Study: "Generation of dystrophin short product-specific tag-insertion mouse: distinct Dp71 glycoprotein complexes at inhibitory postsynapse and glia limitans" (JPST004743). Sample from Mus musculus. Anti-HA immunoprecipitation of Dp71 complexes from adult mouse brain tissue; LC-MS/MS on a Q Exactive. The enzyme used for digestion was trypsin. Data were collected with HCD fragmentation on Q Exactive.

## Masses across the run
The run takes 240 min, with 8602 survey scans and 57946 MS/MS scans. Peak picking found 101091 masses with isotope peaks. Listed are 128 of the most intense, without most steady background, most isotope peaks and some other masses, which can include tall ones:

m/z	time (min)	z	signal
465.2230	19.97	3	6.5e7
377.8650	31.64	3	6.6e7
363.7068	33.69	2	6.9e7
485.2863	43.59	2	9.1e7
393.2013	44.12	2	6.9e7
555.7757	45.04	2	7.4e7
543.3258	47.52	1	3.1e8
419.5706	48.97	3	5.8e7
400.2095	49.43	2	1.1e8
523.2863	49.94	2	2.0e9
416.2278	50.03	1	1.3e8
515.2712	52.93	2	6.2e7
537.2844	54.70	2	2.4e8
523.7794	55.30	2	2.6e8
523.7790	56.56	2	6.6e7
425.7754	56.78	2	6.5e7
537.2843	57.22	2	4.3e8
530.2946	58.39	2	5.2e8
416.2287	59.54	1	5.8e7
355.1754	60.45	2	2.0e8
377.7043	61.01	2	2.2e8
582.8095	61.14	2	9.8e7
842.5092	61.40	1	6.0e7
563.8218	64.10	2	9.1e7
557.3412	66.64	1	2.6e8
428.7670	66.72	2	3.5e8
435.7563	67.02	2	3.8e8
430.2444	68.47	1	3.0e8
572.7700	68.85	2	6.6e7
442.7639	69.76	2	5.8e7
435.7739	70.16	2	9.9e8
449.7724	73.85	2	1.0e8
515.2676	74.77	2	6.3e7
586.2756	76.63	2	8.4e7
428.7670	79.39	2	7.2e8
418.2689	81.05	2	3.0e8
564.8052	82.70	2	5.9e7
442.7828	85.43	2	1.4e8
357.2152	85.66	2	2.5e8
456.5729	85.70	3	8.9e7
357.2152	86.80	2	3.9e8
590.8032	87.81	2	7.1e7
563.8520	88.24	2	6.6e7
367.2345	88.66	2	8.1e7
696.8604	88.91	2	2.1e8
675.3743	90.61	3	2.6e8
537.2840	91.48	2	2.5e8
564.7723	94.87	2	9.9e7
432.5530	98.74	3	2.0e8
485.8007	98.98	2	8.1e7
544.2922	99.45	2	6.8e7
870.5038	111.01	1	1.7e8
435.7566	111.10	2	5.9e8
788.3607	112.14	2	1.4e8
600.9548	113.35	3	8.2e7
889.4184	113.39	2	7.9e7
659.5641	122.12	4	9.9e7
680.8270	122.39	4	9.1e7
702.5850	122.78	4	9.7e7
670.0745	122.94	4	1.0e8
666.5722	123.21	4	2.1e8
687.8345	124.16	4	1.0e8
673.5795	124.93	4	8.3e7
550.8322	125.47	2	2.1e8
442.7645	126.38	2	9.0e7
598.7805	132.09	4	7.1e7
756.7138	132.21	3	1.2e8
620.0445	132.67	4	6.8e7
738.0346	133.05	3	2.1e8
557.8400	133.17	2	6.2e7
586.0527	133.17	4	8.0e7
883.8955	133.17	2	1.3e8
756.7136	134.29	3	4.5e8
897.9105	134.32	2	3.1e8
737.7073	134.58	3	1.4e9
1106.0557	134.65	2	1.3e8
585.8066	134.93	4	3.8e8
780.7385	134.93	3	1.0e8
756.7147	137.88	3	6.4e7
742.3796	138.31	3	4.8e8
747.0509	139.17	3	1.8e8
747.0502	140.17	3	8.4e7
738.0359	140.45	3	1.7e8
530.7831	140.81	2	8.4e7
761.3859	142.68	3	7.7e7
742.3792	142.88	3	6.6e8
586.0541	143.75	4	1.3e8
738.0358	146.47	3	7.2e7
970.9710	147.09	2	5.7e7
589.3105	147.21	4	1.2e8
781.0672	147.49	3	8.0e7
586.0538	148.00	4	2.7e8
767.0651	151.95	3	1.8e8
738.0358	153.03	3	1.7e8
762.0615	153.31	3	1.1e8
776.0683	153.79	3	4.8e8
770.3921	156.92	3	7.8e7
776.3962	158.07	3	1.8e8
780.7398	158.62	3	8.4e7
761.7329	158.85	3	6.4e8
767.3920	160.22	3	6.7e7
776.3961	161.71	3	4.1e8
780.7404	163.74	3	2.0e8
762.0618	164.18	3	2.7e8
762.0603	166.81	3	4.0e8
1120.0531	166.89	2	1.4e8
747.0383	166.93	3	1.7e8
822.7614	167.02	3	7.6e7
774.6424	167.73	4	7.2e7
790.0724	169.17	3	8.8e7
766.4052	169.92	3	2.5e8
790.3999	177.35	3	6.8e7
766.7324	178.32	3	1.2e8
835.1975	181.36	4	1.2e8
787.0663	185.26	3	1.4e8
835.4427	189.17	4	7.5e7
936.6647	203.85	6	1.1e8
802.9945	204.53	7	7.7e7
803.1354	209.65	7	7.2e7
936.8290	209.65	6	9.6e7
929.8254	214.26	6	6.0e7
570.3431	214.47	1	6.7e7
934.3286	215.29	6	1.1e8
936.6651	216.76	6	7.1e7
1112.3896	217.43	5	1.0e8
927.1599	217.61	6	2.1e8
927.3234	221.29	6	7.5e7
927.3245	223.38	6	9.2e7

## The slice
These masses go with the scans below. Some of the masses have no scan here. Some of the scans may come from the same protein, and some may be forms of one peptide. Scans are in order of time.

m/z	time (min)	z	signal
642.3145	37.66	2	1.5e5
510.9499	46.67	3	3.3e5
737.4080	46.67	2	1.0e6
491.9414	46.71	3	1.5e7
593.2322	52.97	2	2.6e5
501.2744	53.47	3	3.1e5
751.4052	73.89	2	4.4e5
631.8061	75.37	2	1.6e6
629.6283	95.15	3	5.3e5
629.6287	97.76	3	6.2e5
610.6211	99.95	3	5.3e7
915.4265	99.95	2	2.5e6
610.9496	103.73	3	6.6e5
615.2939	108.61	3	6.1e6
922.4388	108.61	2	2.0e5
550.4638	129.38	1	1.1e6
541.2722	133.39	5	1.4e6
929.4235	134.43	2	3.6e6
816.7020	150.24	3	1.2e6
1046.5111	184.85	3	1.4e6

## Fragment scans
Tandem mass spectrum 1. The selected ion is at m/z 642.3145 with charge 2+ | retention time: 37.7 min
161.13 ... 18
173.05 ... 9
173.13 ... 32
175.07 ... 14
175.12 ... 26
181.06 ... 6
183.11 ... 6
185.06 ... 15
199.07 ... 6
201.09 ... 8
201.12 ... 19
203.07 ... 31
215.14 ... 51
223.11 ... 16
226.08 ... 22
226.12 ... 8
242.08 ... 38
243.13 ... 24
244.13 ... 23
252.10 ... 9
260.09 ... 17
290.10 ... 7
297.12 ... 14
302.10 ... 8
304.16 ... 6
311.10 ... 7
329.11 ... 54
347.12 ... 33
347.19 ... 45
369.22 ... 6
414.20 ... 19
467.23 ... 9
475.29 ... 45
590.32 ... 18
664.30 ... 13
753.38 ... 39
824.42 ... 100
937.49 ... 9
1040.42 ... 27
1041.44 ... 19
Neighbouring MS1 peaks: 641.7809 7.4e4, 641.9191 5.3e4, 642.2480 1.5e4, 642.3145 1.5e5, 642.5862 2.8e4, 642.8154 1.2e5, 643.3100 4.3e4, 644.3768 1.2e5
Candidate: GSDSIAYDKGEK[Methyl]
Estimated confidence: 0.65
Alternative assignments: GSDSIAYDKGE[Methyl]K, probability 0.20
These differ only in where the modification sits.
Source protein: Alpha-adducin (Add1, Q9QYC0)
Fragment assignments, taking the likeliest candidate: y1 at 161.13, int(SI-CO) at 173.13, int(SD-CO) at 175.07, int(SI-H2O) at 183.11, int(SD-H2O) at 185.06, int(SI) at 201.12, int(SD) at 203.07, b3-H2O at 242.08, int(DK) at 244.13, b3 at 260.09, int(SDS) at 290.10, b4-H2O at 329.11, b4 at 347.12, y3 at 347.19, y4 at 475.29, y5 at 590.32, y6 at 753.38, y7 at 824.42, y8 at 937.49

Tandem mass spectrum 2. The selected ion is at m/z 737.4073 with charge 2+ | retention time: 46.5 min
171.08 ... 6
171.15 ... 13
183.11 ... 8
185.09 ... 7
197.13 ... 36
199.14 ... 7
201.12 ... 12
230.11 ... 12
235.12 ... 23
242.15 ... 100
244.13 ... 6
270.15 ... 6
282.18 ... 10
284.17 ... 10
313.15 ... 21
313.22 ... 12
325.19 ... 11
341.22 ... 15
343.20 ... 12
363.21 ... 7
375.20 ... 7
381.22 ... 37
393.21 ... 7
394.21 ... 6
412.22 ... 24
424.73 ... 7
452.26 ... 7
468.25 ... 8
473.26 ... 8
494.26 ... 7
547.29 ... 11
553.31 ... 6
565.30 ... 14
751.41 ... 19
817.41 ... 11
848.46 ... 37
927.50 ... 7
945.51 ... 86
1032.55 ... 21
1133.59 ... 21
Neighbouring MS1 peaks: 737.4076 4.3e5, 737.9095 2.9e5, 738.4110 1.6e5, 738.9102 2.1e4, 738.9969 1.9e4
Candidate: AAVVTSPPPTTAPHK
Estimated confidence: 0.99
Source protein: Alpha-adducin (Add1, Q9QYC0)
Fragment assignments: int(VV-CO) at 171.15, int(VT-H2O) at 183.11, int(SP) at 185.09, int(VV) at 199.14, int(VT) at 201.12, int(PH) at 235.12, b3 at 242.15, int(TAP) at 270.15, y2 at 284.17, a4 at 313.22, b4 at 341.22, y3-H2O at 363.21, y3 at 381.22, int(PPPT) at 393.21, y8(2+) at 424.73, y4 at 452.26, int(PPTTA) at 468.25, y9(2+) at 473.26, int(PPPTT) at 494.26, y5 at 553.31, int(PPPTTA) at 565.30, y7 at 751.41, y8 at 848.46, y9-H2O at 927.50, y9 at 945.51, y10 at 1032.55, y11 at 1133.59

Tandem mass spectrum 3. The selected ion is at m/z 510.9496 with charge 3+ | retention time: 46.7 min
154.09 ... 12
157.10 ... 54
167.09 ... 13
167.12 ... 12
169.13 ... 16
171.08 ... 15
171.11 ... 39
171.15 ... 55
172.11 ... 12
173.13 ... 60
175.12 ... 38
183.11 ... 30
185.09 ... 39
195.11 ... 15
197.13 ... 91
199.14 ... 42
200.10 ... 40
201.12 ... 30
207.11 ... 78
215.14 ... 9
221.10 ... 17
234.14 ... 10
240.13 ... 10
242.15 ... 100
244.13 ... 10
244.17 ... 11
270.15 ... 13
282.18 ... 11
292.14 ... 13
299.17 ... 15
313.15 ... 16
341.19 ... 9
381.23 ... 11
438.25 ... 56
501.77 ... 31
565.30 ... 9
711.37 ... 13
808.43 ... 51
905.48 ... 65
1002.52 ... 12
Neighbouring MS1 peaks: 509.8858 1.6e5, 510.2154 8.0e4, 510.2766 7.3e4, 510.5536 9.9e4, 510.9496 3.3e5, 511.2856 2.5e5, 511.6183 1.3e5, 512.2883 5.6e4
Against scan 2, this peptide measures about 57.03 Da heavier. Recurring here: that scan's b3. Shifted by that mass, divided by the ion's charge: that scan's y3 to 438.25, y7 to 808.43, y8 to 905.48, y9 to 1002.52, y9(2+) to 501.77.
Candidate: AAVVTSPPPTTAPH[Carbamidomethyl]K
Estimated confidence: 0.70
Source protein: Alpha-adducin (Add1, Q9QYC0), if the peptide is right
Fragment assignments: b3 at 242.15, int(TAP) at 270.15, y2 at 341.19, y3 at 438.25, y9(2+) at 501.77, int(PPPTTA) at 565.30, y6 at 711.37, y7 at 808.43, y8 at 905.48, y9 at 1002.52

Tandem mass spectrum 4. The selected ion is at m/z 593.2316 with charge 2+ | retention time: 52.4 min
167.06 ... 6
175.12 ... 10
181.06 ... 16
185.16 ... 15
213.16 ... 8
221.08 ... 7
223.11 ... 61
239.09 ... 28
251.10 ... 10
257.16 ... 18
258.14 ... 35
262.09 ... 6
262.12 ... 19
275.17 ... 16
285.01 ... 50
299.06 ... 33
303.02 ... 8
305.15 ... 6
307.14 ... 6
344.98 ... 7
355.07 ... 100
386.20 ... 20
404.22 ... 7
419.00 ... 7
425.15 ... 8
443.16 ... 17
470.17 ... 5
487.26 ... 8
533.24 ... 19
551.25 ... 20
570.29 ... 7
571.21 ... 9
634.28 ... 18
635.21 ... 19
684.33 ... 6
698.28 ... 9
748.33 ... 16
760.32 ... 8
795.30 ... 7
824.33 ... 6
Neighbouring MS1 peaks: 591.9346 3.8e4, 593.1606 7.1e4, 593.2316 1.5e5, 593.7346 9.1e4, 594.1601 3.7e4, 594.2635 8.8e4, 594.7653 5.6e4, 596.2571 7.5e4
Candidate: [Gln->pyro-Glu]-QDFNM[Oxidation]M[Oxidation]EQK
Estimated confidence: 0.99
Source protein: Alpha-adducin (Add1, Q9QYC0)
Fragment assignments: y2-H2O at 257.16, y2-NH3 at 258.14, y2 at 275.17, y3-H2O at 386.20, y3 at 404.22, b4-H2O at 470.17, y4-H2O at 533.24, y4 at 551.25, b5-CH4SO at 571.21, y5-CH4SO at 634.28, b5 at 635.21, y5 at 698.28, y6-CH4SO at 748.33, y6-NH3 at 795.30

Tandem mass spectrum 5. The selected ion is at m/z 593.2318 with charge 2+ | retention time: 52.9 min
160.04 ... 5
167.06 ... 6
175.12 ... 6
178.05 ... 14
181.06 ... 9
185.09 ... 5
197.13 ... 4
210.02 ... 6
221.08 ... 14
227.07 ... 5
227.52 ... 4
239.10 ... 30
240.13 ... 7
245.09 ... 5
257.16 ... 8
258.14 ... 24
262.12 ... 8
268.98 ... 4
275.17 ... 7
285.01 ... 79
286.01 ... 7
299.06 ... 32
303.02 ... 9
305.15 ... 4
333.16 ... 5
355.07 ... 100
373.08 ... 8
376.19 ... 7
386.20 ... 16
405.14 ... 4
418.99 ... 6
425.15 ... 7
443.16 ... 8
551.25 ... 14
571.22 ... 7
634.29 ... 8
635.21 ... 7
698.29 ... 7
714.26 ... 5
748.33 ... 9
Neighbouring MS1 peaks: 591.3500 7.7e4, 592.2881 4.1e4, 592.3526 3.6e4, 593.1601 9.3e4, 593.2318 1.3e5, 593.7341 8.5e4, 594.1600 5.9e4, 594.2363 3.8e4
Same precursor as scan 4 and at about the same time. Shared peaks include that scan's b5, y2, y4 and y5.
Candidate: [Gln->pyro-Glu]-QDFNM[Oxidation]M[Oxidation]EQK
Estimated confidence: 0.99
Source protein: Alpha-adducin (Add1, Q9QYC0)
Fragment assignments: b2 at 227.07, y2-H2O at 257.16, y2-NH3 at 258.14, y2 at 275.17, y3-H2O at 386.20, y4 at 551.25, b5-CH4SO at 571.22, y5-CH4SO at 634.29, b5 at 635.21, y5 at 698.29, y6-CH4SO at 748.33

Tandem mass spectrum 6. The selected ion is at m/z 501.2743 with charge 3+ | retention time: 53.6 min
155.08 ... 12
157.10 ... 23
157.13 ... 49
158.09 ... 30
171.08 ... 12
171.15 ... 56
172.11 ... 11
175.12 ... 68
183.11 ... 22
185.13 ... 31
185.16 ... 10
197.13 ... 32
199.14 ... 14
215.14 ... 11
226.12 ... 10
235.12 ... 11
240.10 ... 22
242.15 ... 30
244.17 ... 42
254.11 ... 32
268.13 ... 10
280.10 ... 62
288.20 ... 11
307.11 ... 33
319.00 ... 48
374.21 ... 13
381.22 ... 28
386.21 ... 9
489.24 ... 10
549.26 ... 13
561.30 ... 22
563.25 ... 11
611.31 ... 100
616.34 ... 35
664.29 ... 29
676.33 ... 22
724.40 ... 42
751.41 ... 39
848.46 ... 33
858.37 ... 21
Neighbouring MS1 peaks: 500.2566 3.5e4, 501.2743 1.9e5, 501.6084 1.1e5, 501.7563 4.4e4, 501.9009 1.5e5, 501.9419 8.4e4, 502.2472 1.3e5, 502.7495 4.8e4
Candidate: [Formyl]-AAVVTSPPPTTAPHK
Estimated confidence: 0.20
Alternative assignments: AAVVTS[Formyl]PPPTTAPHK, probability 0.10
These differ only in where the modification sits.
Source protein: Alpha-adducin (Add1, Q9QYC0), if the peptide is right
Fragment assignments, taking the likeliest candidate: b2 at 171.08, a3 at 242.15, y3 at 381.22, b8 at 751.41, b9 at 848.46

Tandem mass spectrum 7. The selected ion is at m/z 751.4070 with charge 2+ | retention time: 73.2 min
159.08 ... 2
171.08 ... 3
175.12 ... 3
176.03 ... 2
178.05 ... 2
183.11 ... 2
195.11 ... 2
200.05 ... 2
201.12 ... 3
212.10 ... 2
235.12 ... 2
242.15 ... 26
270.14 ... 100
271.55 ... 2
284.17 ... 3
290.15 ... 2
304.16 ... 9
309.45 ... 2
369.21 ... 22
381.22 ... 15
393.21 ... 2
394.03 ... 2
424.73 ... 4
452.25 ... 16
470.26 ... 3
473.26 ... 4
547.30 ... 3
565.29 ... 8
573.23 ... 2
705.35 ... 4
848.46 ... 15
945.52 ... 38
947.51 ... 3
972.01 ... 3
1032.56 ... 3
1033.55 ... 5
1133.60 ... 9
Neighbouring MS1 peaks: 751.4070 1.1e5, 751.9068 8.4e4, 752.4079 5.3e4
Relative to scan 2, the neutral mass is about 28.00 Da heavier. Shared peaks include scan 2's y2, y3, y4, y8(2+), y9, y9(2+), y10 and y11. Moved by the same mass: that scan's b3 to 270.14, b4 to 369.21.
Candidate: [Formyl]-AAVVTSPPPTTAPHK
Estimated confidence: 0.90
Source protein: Alpha-adducin (Add1, Q9QYC0)
Fragment assignments: b2 at 171.08, int(VT-H2O) at 183.11, int(PP) at 195.11, int(VT) at 201.12, int(PH) at 235.12, a3 at 242.15, b3 at 270.14, y2 at 284.17, b4 at 369.21, y3 at 381.22, int(PPPT) at 393.21, y8(2+) at 424.73, y4 at 452.25, b5 at 470.26, y9(2+) at 473.26, int(PPPTTA) at 565.29, b9 at 848.46, y9 at 945.52, y10 at 1032.56, y11 at 1133.60

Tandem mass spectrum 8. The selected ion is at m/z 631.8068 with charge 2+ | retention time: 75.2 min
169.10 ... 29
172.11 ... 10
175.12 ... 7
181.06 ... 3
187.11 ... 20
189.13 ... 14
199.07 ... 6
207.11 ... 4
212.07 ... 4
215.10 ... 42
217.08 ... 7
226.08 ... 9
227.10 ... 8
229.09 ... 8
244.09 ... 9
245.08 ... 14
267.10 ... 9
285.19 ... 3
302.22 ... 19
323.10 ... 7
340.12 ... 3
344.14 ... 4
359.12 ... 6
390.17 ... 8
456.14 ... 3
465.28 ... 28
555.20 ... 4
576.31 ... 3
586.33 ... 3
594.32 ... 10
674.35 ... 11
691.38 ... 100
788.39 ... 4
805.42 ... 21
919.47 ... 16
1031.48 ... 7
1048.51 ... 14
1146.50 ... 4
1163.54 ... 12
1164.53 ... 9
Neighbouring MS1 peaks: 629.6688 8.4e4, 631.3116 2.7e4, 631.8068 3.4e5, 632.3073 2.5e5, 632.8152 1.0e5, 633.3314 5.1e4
Candidate: VDENNPEYLR[Methyl]
Estimated confidence: 0.90
Source protein: Alpha-adducin (Add1, Q9QYC0)
Fragment assignments: y1-NH3 at 172.11, a2 at 187.11, y1 at 189.13, b2 at 215.10, int(DE-CO) at 217.08, int(EN-H2O) at 226.08, int(PE) at 227.10, int(NN) at 229.09, int(EN) at 244.09, int(DE) at 245.08, y2-NH3 at 285.19, y2 at 302.22, b3 at 344.14, int(DEN) at 359.12, int(PEY) at 390.17, y3 at 465.28, b5-NH3 at 555.20, y4-H2O at 576.31, y4 at 594.32, y5-NH3 at 674.35, y5 at 691.38, y6-NH3 at 788.39, y6 at 805.42, y7 at 919.47, y8-NH3 at 1031.48, y8 at 1048.51, y9-NH3 at 1146.50, y9 at 1163.54

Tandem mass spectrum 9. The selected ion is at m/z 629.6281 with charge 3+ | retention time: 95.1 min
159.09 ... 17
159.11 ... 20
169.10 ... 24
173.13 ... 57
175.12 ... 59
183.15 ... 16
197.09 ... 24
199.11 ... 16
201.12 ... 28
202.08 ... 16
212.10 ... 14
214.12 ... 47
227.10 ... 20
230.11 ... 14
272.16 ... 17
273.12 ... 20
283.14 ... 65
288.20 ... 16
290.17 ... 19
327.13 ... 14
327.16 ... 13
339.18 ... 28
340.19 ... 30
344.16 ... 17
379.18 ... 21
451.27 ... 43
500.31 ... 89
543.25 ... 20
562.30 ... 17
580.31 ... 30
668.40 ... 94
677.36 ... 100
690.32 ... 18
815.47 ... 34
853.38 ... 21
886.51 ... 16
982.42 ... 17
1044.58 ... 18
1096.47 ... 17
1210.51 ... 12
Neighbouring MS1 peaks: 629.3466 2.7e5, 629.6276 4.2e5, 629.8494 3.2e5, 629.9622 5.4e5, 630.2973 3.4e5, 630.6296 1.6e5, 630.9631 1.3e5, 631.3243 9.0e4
Candidate: [Carbamidomethyl]-YFDRVDENNPEYLR
Estimated confidence: 0.40
Alternative assignments: YFDRVD[Carbamidomethyl]ENNPEYLR, probability 0.20; YFD[Carbamidomethyl]RVDENNPEYLR, probability 0.15
These differ only in where the modification sits.
Source protein: Alpha-adducin (Add1, Q9QYC0), if the peptide is right
Fragment assignments, taking the likeliest candidate: y1 at 175.12, y2 at 288.20, y5(2+) at 339.18, y3 at 451.27, y4-H2O at 562.30, y4 at 580.31, y5 at 677.36, b6 at 853.38, b7 at 982.42, b8 at 1096.47, b9 at 1210.51

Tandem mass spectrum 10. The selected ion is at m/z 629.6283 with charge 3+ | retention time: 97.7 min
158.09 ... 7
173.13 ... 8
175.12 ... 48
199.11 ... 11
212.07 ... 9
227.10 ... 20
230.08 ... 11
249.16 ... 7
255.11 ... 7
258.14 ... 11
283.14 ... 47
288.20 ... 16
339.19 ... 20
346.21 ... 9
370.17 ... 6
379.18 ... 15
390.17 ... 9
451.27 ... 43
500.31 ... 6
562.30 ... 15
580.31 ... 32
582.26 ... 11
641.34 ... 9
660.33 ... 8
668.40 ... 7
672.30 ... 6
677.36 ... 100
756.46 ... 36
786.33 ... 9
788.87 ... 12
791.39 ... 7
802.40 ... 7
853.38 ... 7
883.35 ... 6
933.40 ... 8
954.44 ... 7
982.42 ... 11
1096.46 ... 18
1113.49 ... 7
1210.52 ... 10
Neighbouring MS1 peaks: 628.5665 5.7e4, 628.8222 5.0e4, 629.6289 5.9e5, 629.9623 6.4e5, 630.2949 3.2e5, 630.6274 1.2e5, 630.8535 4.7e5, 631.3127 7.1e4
Candidate: YFDRVD[Carbamidomethyl]ENNPEYLR
Estimated confidence: 0.55
Alternative assignments: YFD[Carbamidomethyl]RVDENNPEYLR, probability 0.10; [Carbamidomethyl]-YFDRVDENNPEYLR, probability 0.05
These differ only in where the modification sits.
Source protein: Alpha-adducin (Add1, Q9QYC0), if the peptide is right
Fragment assignments, taking the likeliest candidate: y1-NH3 at 158.09, y1 at 175.12, int(PE-CO) at 199.11, int(PE) at 227.10, a2 at 283.14, y2 at 288.20, y5(2+) at 339.19, int(PEY) at 390.17, y3 at 451.27, y4-H2O at 562.30, y4 at 580.31, b4 at 582.26, y5-NH3 at 660.33, y5 at 677.36, y12(2+) at 788.87, b6 at 853.38, b7 at 982.42, b8 at 1096.46, b9 at 1210.52

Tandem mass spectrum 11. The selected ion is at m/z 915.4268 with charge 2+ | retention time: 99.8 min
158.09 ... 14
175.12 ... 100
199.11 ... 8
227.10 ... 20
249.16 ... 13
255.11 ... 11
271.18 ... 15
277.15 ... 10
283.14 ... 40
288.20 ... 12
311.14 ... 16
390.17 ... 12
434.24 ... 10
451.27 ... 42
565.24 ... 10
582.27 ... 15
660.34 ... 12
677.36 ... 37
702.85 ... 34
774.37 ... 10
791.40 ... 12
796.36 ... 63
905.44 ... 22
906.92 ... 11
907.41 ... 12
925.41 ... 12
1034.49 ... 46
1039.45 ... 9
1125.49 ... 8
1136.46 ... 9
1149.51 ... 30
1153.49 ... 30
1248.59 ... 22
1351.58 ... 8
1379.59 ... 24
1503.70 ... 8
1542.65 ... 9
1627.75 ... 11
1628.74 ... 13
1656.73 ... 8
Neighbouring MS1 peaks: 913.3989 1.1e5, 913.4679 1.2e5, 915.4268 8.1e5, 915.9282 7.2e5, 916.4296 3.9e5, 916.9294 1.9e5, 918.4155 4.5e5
Candidate: YFDRVDENNPEYLR
Estimated confidence: 0.99
Source protein: Alpha-adducin (Add1, Q9QYC0)
Fragment assignments: y1-NH3 at 158.09, y1 at 175.12, int(PE-CO) at 199.11, int(PE) at 227.10, int(YL-CO) at 249.16, y2-NH3 at 271.18, int(YL) at 277.15, a2 at 283.14, y2 at 288.20, b2 at 311.14, int(PEY) at 390.17, y3-NH3 at 434.24, y3 at 451.27, b4-NH3 at 565.24, b4 at 582.27, y5-NH3 at 660.34, y5 at 677.36, y11(2+) at 702.85, y6-NH3 at 774.37, y6 at 791.40, b6 at 796.36, y7 at 905.44, p-NH3(2+) at 906.92, b7 at 925.41, y8 at 1034.49, b8 at 1039.45, a9 at 1125.49, b9-NH3 at 1136.46, y9 at 1149.51, b9 at 1153.49, y10 at 1248.59, b11 at 1379.59, b12 at 1542.65

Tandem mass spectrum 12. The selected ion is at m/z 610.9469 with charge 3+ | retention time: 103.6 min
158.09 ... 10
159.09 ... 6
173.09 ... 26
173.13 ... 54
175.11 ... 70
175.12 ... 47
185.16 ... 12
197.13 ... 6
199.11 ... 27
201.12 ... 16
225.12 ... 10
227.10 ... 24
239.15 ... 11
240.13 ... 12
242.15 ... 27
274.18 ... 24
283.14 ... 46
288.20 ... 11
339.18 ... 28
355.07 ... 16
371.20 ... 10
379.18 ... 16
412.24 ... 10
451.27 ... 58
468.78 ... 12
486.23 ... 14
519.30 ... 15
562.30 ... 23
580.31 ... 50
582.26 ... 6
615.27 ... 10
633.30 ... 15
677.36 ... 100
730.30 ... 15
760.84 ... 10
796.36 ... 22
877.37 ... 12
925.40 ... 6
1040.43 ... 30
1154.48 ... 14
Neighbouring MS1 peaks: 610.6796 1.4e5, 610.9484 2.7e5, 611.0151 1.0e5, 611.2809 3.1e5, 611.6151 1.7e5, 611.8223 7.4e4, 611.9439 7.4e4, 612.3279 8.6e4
Relative to scan 11, this peptide measures about 0.98 Da heavier. The peaks in common include that scan's b4, b6, b7, y1, y2, y3 and y5. Shifted by that mass: that scan's b8 to 1040.43, b9 to 1154.48.
Candidate: YFDRVDEN[Deamidated]NPEYLR
Estimated confidence: 0.95
Alternative assignments: YFDRVDENN[Deamidated]PEYLR, probability 0.05
These differ only in where the modification sits.
Source protein: Alpha-adducin (Add1, Q9QYC0)
Fragment assignments, taking the likeliest candidate: y1-NH3 at 158.09, y1 at 175.12, int(PE-CO) at 199.11, int(PE) at 227.10, a2 at 283.14, y2 at 288.20, y5(2+) at 339.18, int(DRV) at 371.20, y3 at 451.27, int(DRVD) at 486.23, y4-H2O at 562.30, y4 at 580.31, b4 at 582.26, y5 at 677.36, y12(2+) at 760.84, b6 at 796.36, b7 at 925.40, b8 at 1040.43, b9 at 1154.48

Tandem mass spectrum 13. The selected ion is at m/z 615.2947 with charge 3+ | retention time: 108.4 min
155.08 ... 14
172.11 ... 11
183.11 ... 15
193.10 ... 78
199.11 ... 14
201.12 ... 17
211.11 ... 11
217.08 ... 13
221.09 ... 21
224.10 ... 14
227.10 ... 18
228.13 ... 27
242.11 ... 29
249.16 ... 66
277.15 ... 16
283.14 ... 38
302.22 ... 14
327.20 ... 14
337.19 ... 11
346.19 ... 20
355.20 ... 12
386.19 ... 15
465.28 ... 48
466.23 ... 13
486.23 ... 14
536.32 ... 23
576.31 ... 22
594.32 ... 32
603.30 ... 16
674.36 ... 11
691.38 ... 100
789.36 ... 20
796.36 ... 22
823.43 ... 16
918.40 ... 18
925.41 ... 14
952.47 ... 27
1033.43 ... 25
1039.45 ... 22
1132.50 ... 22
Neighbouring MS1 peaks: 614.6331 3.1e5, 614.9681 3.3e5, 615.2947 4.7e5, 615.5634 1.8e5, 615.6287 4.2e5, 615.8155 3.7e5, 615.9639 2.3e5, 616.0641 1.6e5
Compared with scan 11, this peptide measures about 14.02 Da heavier. Recurring here: that scan's b6, b7 and b8. Moved by the same mass: that scan's y2 to 302.22, y3 to 465.28, y5 to 691.38.
Candidate: YFDRVDENNPEYLR[Methyl]
Estimated confidence: 0.90
Source protein: Alpha-adducin (Add1, Q9QYC0)
Fragment assignments: y1-NH3 at 172.11, a2 at 283.14, y2 at 302.22, y5-H2O(2+) at 337.19, y5(2+) at 346.19, y3 at 465.28, int(DRVD) at 486.23, y4-H2O at 576.31, y4 at 594.32, y5-NH3 at 674.36, y5 at 691.38, b6 at 796.36, b7 at 925.41, b8 at 1039.45

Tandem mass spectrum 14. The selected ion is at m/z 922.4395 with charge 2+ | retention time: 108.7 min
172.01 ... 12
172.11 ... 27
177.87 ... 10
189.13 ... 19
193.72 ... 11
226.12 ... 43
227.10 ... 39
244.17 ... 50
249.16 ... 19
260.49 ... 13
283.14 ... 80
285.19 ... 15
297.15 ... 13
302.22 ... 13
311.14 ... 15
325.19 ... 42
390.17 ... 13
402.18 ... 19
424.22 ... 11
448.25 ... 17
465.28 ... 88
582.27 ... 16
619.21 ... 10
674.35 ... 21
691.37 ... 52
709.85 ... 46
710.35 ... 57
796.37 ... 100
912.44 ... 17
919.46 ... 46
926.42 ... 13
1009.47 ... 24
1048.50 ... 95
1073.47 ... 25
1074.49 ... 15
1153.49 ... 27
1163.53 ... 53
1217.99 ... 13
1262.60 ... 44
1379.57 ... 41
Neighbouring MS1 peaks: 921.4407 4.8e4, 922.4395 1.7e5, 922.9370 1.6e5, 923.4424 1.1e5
Same neutral mass as scan 13, at another charge and at about the same time. Shared peaks include that scan's b6, y2, y3 and y5.
Candidate: YFDRVDENNPEYLR[Methyl]
Estimated confidence: 0.90
Source protein: Alpha-adducin (Add1, Q9QYC0)
Fragment assignments: y1-NH3 at 172.11, y1 at 189.13, int(PE) at 227.10, a2 at 283.14, y2-NH3 at 285.19, y2 at 302.22, b2 at 311.14, int(PEY) at 390.17, y3-NH3 at 448.25, y3 at 465.28, b4 at 582.27, y5-NH3 at 674.35, y5 at 691.37, y11(2+) at 709.85, y11(2+)+i at 710.35, b6 at 796.37, y7 at 919.46, y8 at 1048.50, b9 at 1153.49, y9 at 1163.53, y10 at 1262.60, b11 at 1379.57

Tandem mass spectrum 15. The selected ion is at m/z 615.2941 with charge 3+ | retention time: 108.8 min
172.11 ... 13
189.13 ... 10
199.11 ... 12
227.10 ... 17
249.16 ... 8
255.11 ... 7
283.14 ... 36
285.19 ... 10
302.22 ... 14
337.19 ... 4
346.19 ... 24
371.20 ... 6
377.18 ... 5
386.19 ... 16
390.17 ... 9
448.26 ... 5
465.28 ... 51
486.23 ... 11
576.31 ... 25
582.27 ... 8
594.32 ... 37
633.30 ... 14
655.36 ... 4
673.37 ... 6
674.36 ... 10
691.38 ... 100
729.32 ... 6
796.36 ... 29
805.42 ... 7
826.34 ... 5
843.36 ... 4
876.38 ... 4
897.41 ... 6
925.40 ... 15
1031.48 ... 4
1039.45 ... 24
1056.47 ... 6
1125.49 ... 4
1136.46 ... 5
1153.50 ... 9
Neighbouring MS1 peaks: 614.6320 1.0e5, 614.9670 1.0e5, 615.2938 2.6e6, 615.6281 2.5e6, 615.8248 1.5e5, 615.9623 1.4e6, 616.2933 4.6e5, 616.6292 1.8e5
Same precursor as scan 13 and at about the same time. Recurring here: that scan's b6, b7, b8, y2, y3, y4, y5 and y5(2+).
Candidate: YFDRVDENNPEYLR[Methyl]
Estimated confidence: 0.90
Source protein: Alpha-adducin (Add1, Q9QYC0)
Fragment assignments: y1-NH3 at 172.11, y1 at 189.13, int(PE-CO) at 199.11, int(PE) at 227.10, a2 at 283.14, y2-NH3 at 285.19, y2 at 302.22, y5-H2O(2+) at 337.19, y5(2+) at 346.19, int(DRV) at 371.20, int(PEY) at 390.17, y3-NH3 at 448.26, y3 at 465.28, int(DRVD) at 486.23, y4-H2O at 576.31, b4 at 582.27, y4 at 594.32, y5-H2O at 673.37, y5-NH3 at 674.36, y5 at 691.38, b6 at 796.36, y6 at 805.42, a7 at 897.41, b7 at 925.40, y8-NH3 at 1031.48, b8 at 1039.45, a9 at 1125.49, b9-NH3 at 1136.46, b9 at 1153.50

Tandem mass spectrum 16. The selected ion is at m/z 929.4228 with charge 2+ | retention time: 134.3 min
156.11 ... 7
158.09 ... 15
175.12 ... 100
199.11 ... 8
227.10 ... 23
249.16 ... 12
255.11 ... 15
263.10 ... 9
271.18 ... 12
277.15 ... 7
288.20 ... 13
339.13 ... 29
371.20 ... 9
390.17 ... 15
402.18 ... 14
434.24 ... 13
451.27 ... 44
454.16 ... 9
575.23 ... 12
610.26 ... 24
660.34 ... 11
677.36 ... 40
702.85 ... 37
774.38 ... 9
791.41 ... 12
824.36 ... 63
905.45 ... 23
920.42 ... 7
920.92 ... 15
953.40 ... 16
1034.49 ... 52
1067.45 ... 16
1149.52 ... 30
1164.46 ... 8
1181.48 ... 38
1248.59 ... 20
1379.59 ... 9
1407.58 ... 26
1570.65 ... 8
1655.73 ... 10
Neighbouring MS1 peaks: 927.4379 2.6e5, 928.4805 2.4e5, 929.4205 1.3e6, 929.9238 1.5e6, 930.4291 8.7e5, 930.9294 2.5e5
Relative to scan 11, this peptide measures about 27.99 Da heavier. The peaks in common include scan 11's y3, y5, y6, y7, y8, y9, y10 and y11(2+). Moved by the same mass: scan 11's b2 to 339.13, b4 to 610.26, b6 to 824.36, b7 to 953.40, b8 to 1067.45.
Candidate: [Formyl]-YFDRVDENNPEYLR
Estimated confidence: 0.90
Source protein: Alpha-adducin (Add1, Q9QYC0)
Fragment assignments: y1-NH3 at 158.09, y1 at 175.12, int(PE-CO) at 199.11, int(PE) at 227.10, int(YL-CO) at 249.16, int(FD) at 263.10, y2-NH3 at 271.18, int(YL) at 277.15, y2 at 288.20, b2 at 339.13, int(DRV) at 371.20, int(PEY) at 390.17, y3-NH3 at 434.24, y3 at 451.27, b3 at 454.16, b4 at 610.26, y5-NH3 at 660.34, y5 at 677.36, y11(2+) at 702.85, y6-NH3 at 774.38, y6 at 791.41, b6 at 824.36, y7 at 905.45, p-H2O(2+) at 920.42, p-NH3(2+) at 920.92, b7 at 953.40, y8 at 1034.49, b8 at 1067.45, y9 at 1149.52, b9-NH3 at 1164.46, b9 at 1181.48, y10 at 1248.59, a11 at 1379.59, b11 at 1407.58, b12 at 1570.65

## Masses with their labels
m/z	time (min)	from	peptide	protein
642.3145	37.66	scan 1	GSDSIAYDKGEK[Methyl] (site uncertain)	Add1
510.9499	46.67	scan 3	AAVVTSPPPTTAPH[Carbamidomethyl]K (uncertain)	Add1, if the peptide is right
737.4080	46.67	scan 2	AAVVTSPPPTTAPHK	Add1
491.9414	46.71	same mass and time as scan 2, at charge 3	AAVVTSPPPTTAPHK	Add1
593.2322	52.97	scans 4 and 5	[Gln->pyro-Glu]-QDFNM[Oxidation]M[Oxidation]EQK	Add1
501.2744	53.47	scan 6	[Formyl]-AAVVTSPPPTTAPHK (only a guess)	Add1, if the peptide is right
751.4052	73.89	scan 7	[Formyl]-AAVVTSPPPTTAPHK	Add1
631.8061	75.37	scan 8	VDENNPEYLR[Methyl]	Add1
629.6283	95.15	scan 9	[Carbamidomethyl]-YFDRVDENNPEYLR (only a guess)	Add1, if the peptide is right
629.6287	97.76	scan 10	YFDRVD[Carbamidomethyl]ENNPEYLR (uncertain)	Add1, if the peptide is right
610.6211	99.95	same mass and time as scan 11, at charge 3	YFDRVDENNPEYLR	Add1
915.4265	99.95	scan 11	YFDRVDENNPEYLR	Add1
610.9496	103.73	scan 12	YFDRVDEN[Deamidated]NPEYLR (site uncertain)	Add1
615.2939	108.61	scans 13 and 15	YFDRVDENNPEYLR[Methyl]	Add1
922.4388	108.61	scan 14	YFDRVDENNPEYLR[Methyl]	Add1
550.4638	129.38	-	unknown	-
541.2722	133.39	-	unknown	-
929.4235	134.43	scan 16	[Formyl]-YFDRVDENNPEYLR	Add1
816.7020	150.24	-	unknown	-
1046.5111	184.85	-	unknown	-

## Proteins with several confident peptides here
- Scans 1, 2, 4, 5, 7, 8, 11, 12, 13, 14, 15 and 16: 5 peptides of Alpha-adducin (Add1, Q9QYC0). These scans cover residues 7-21, 24-37, 47-55 and 132-143 of its 735 residues. Scans 3, 6, 9 and 10 may belong here too.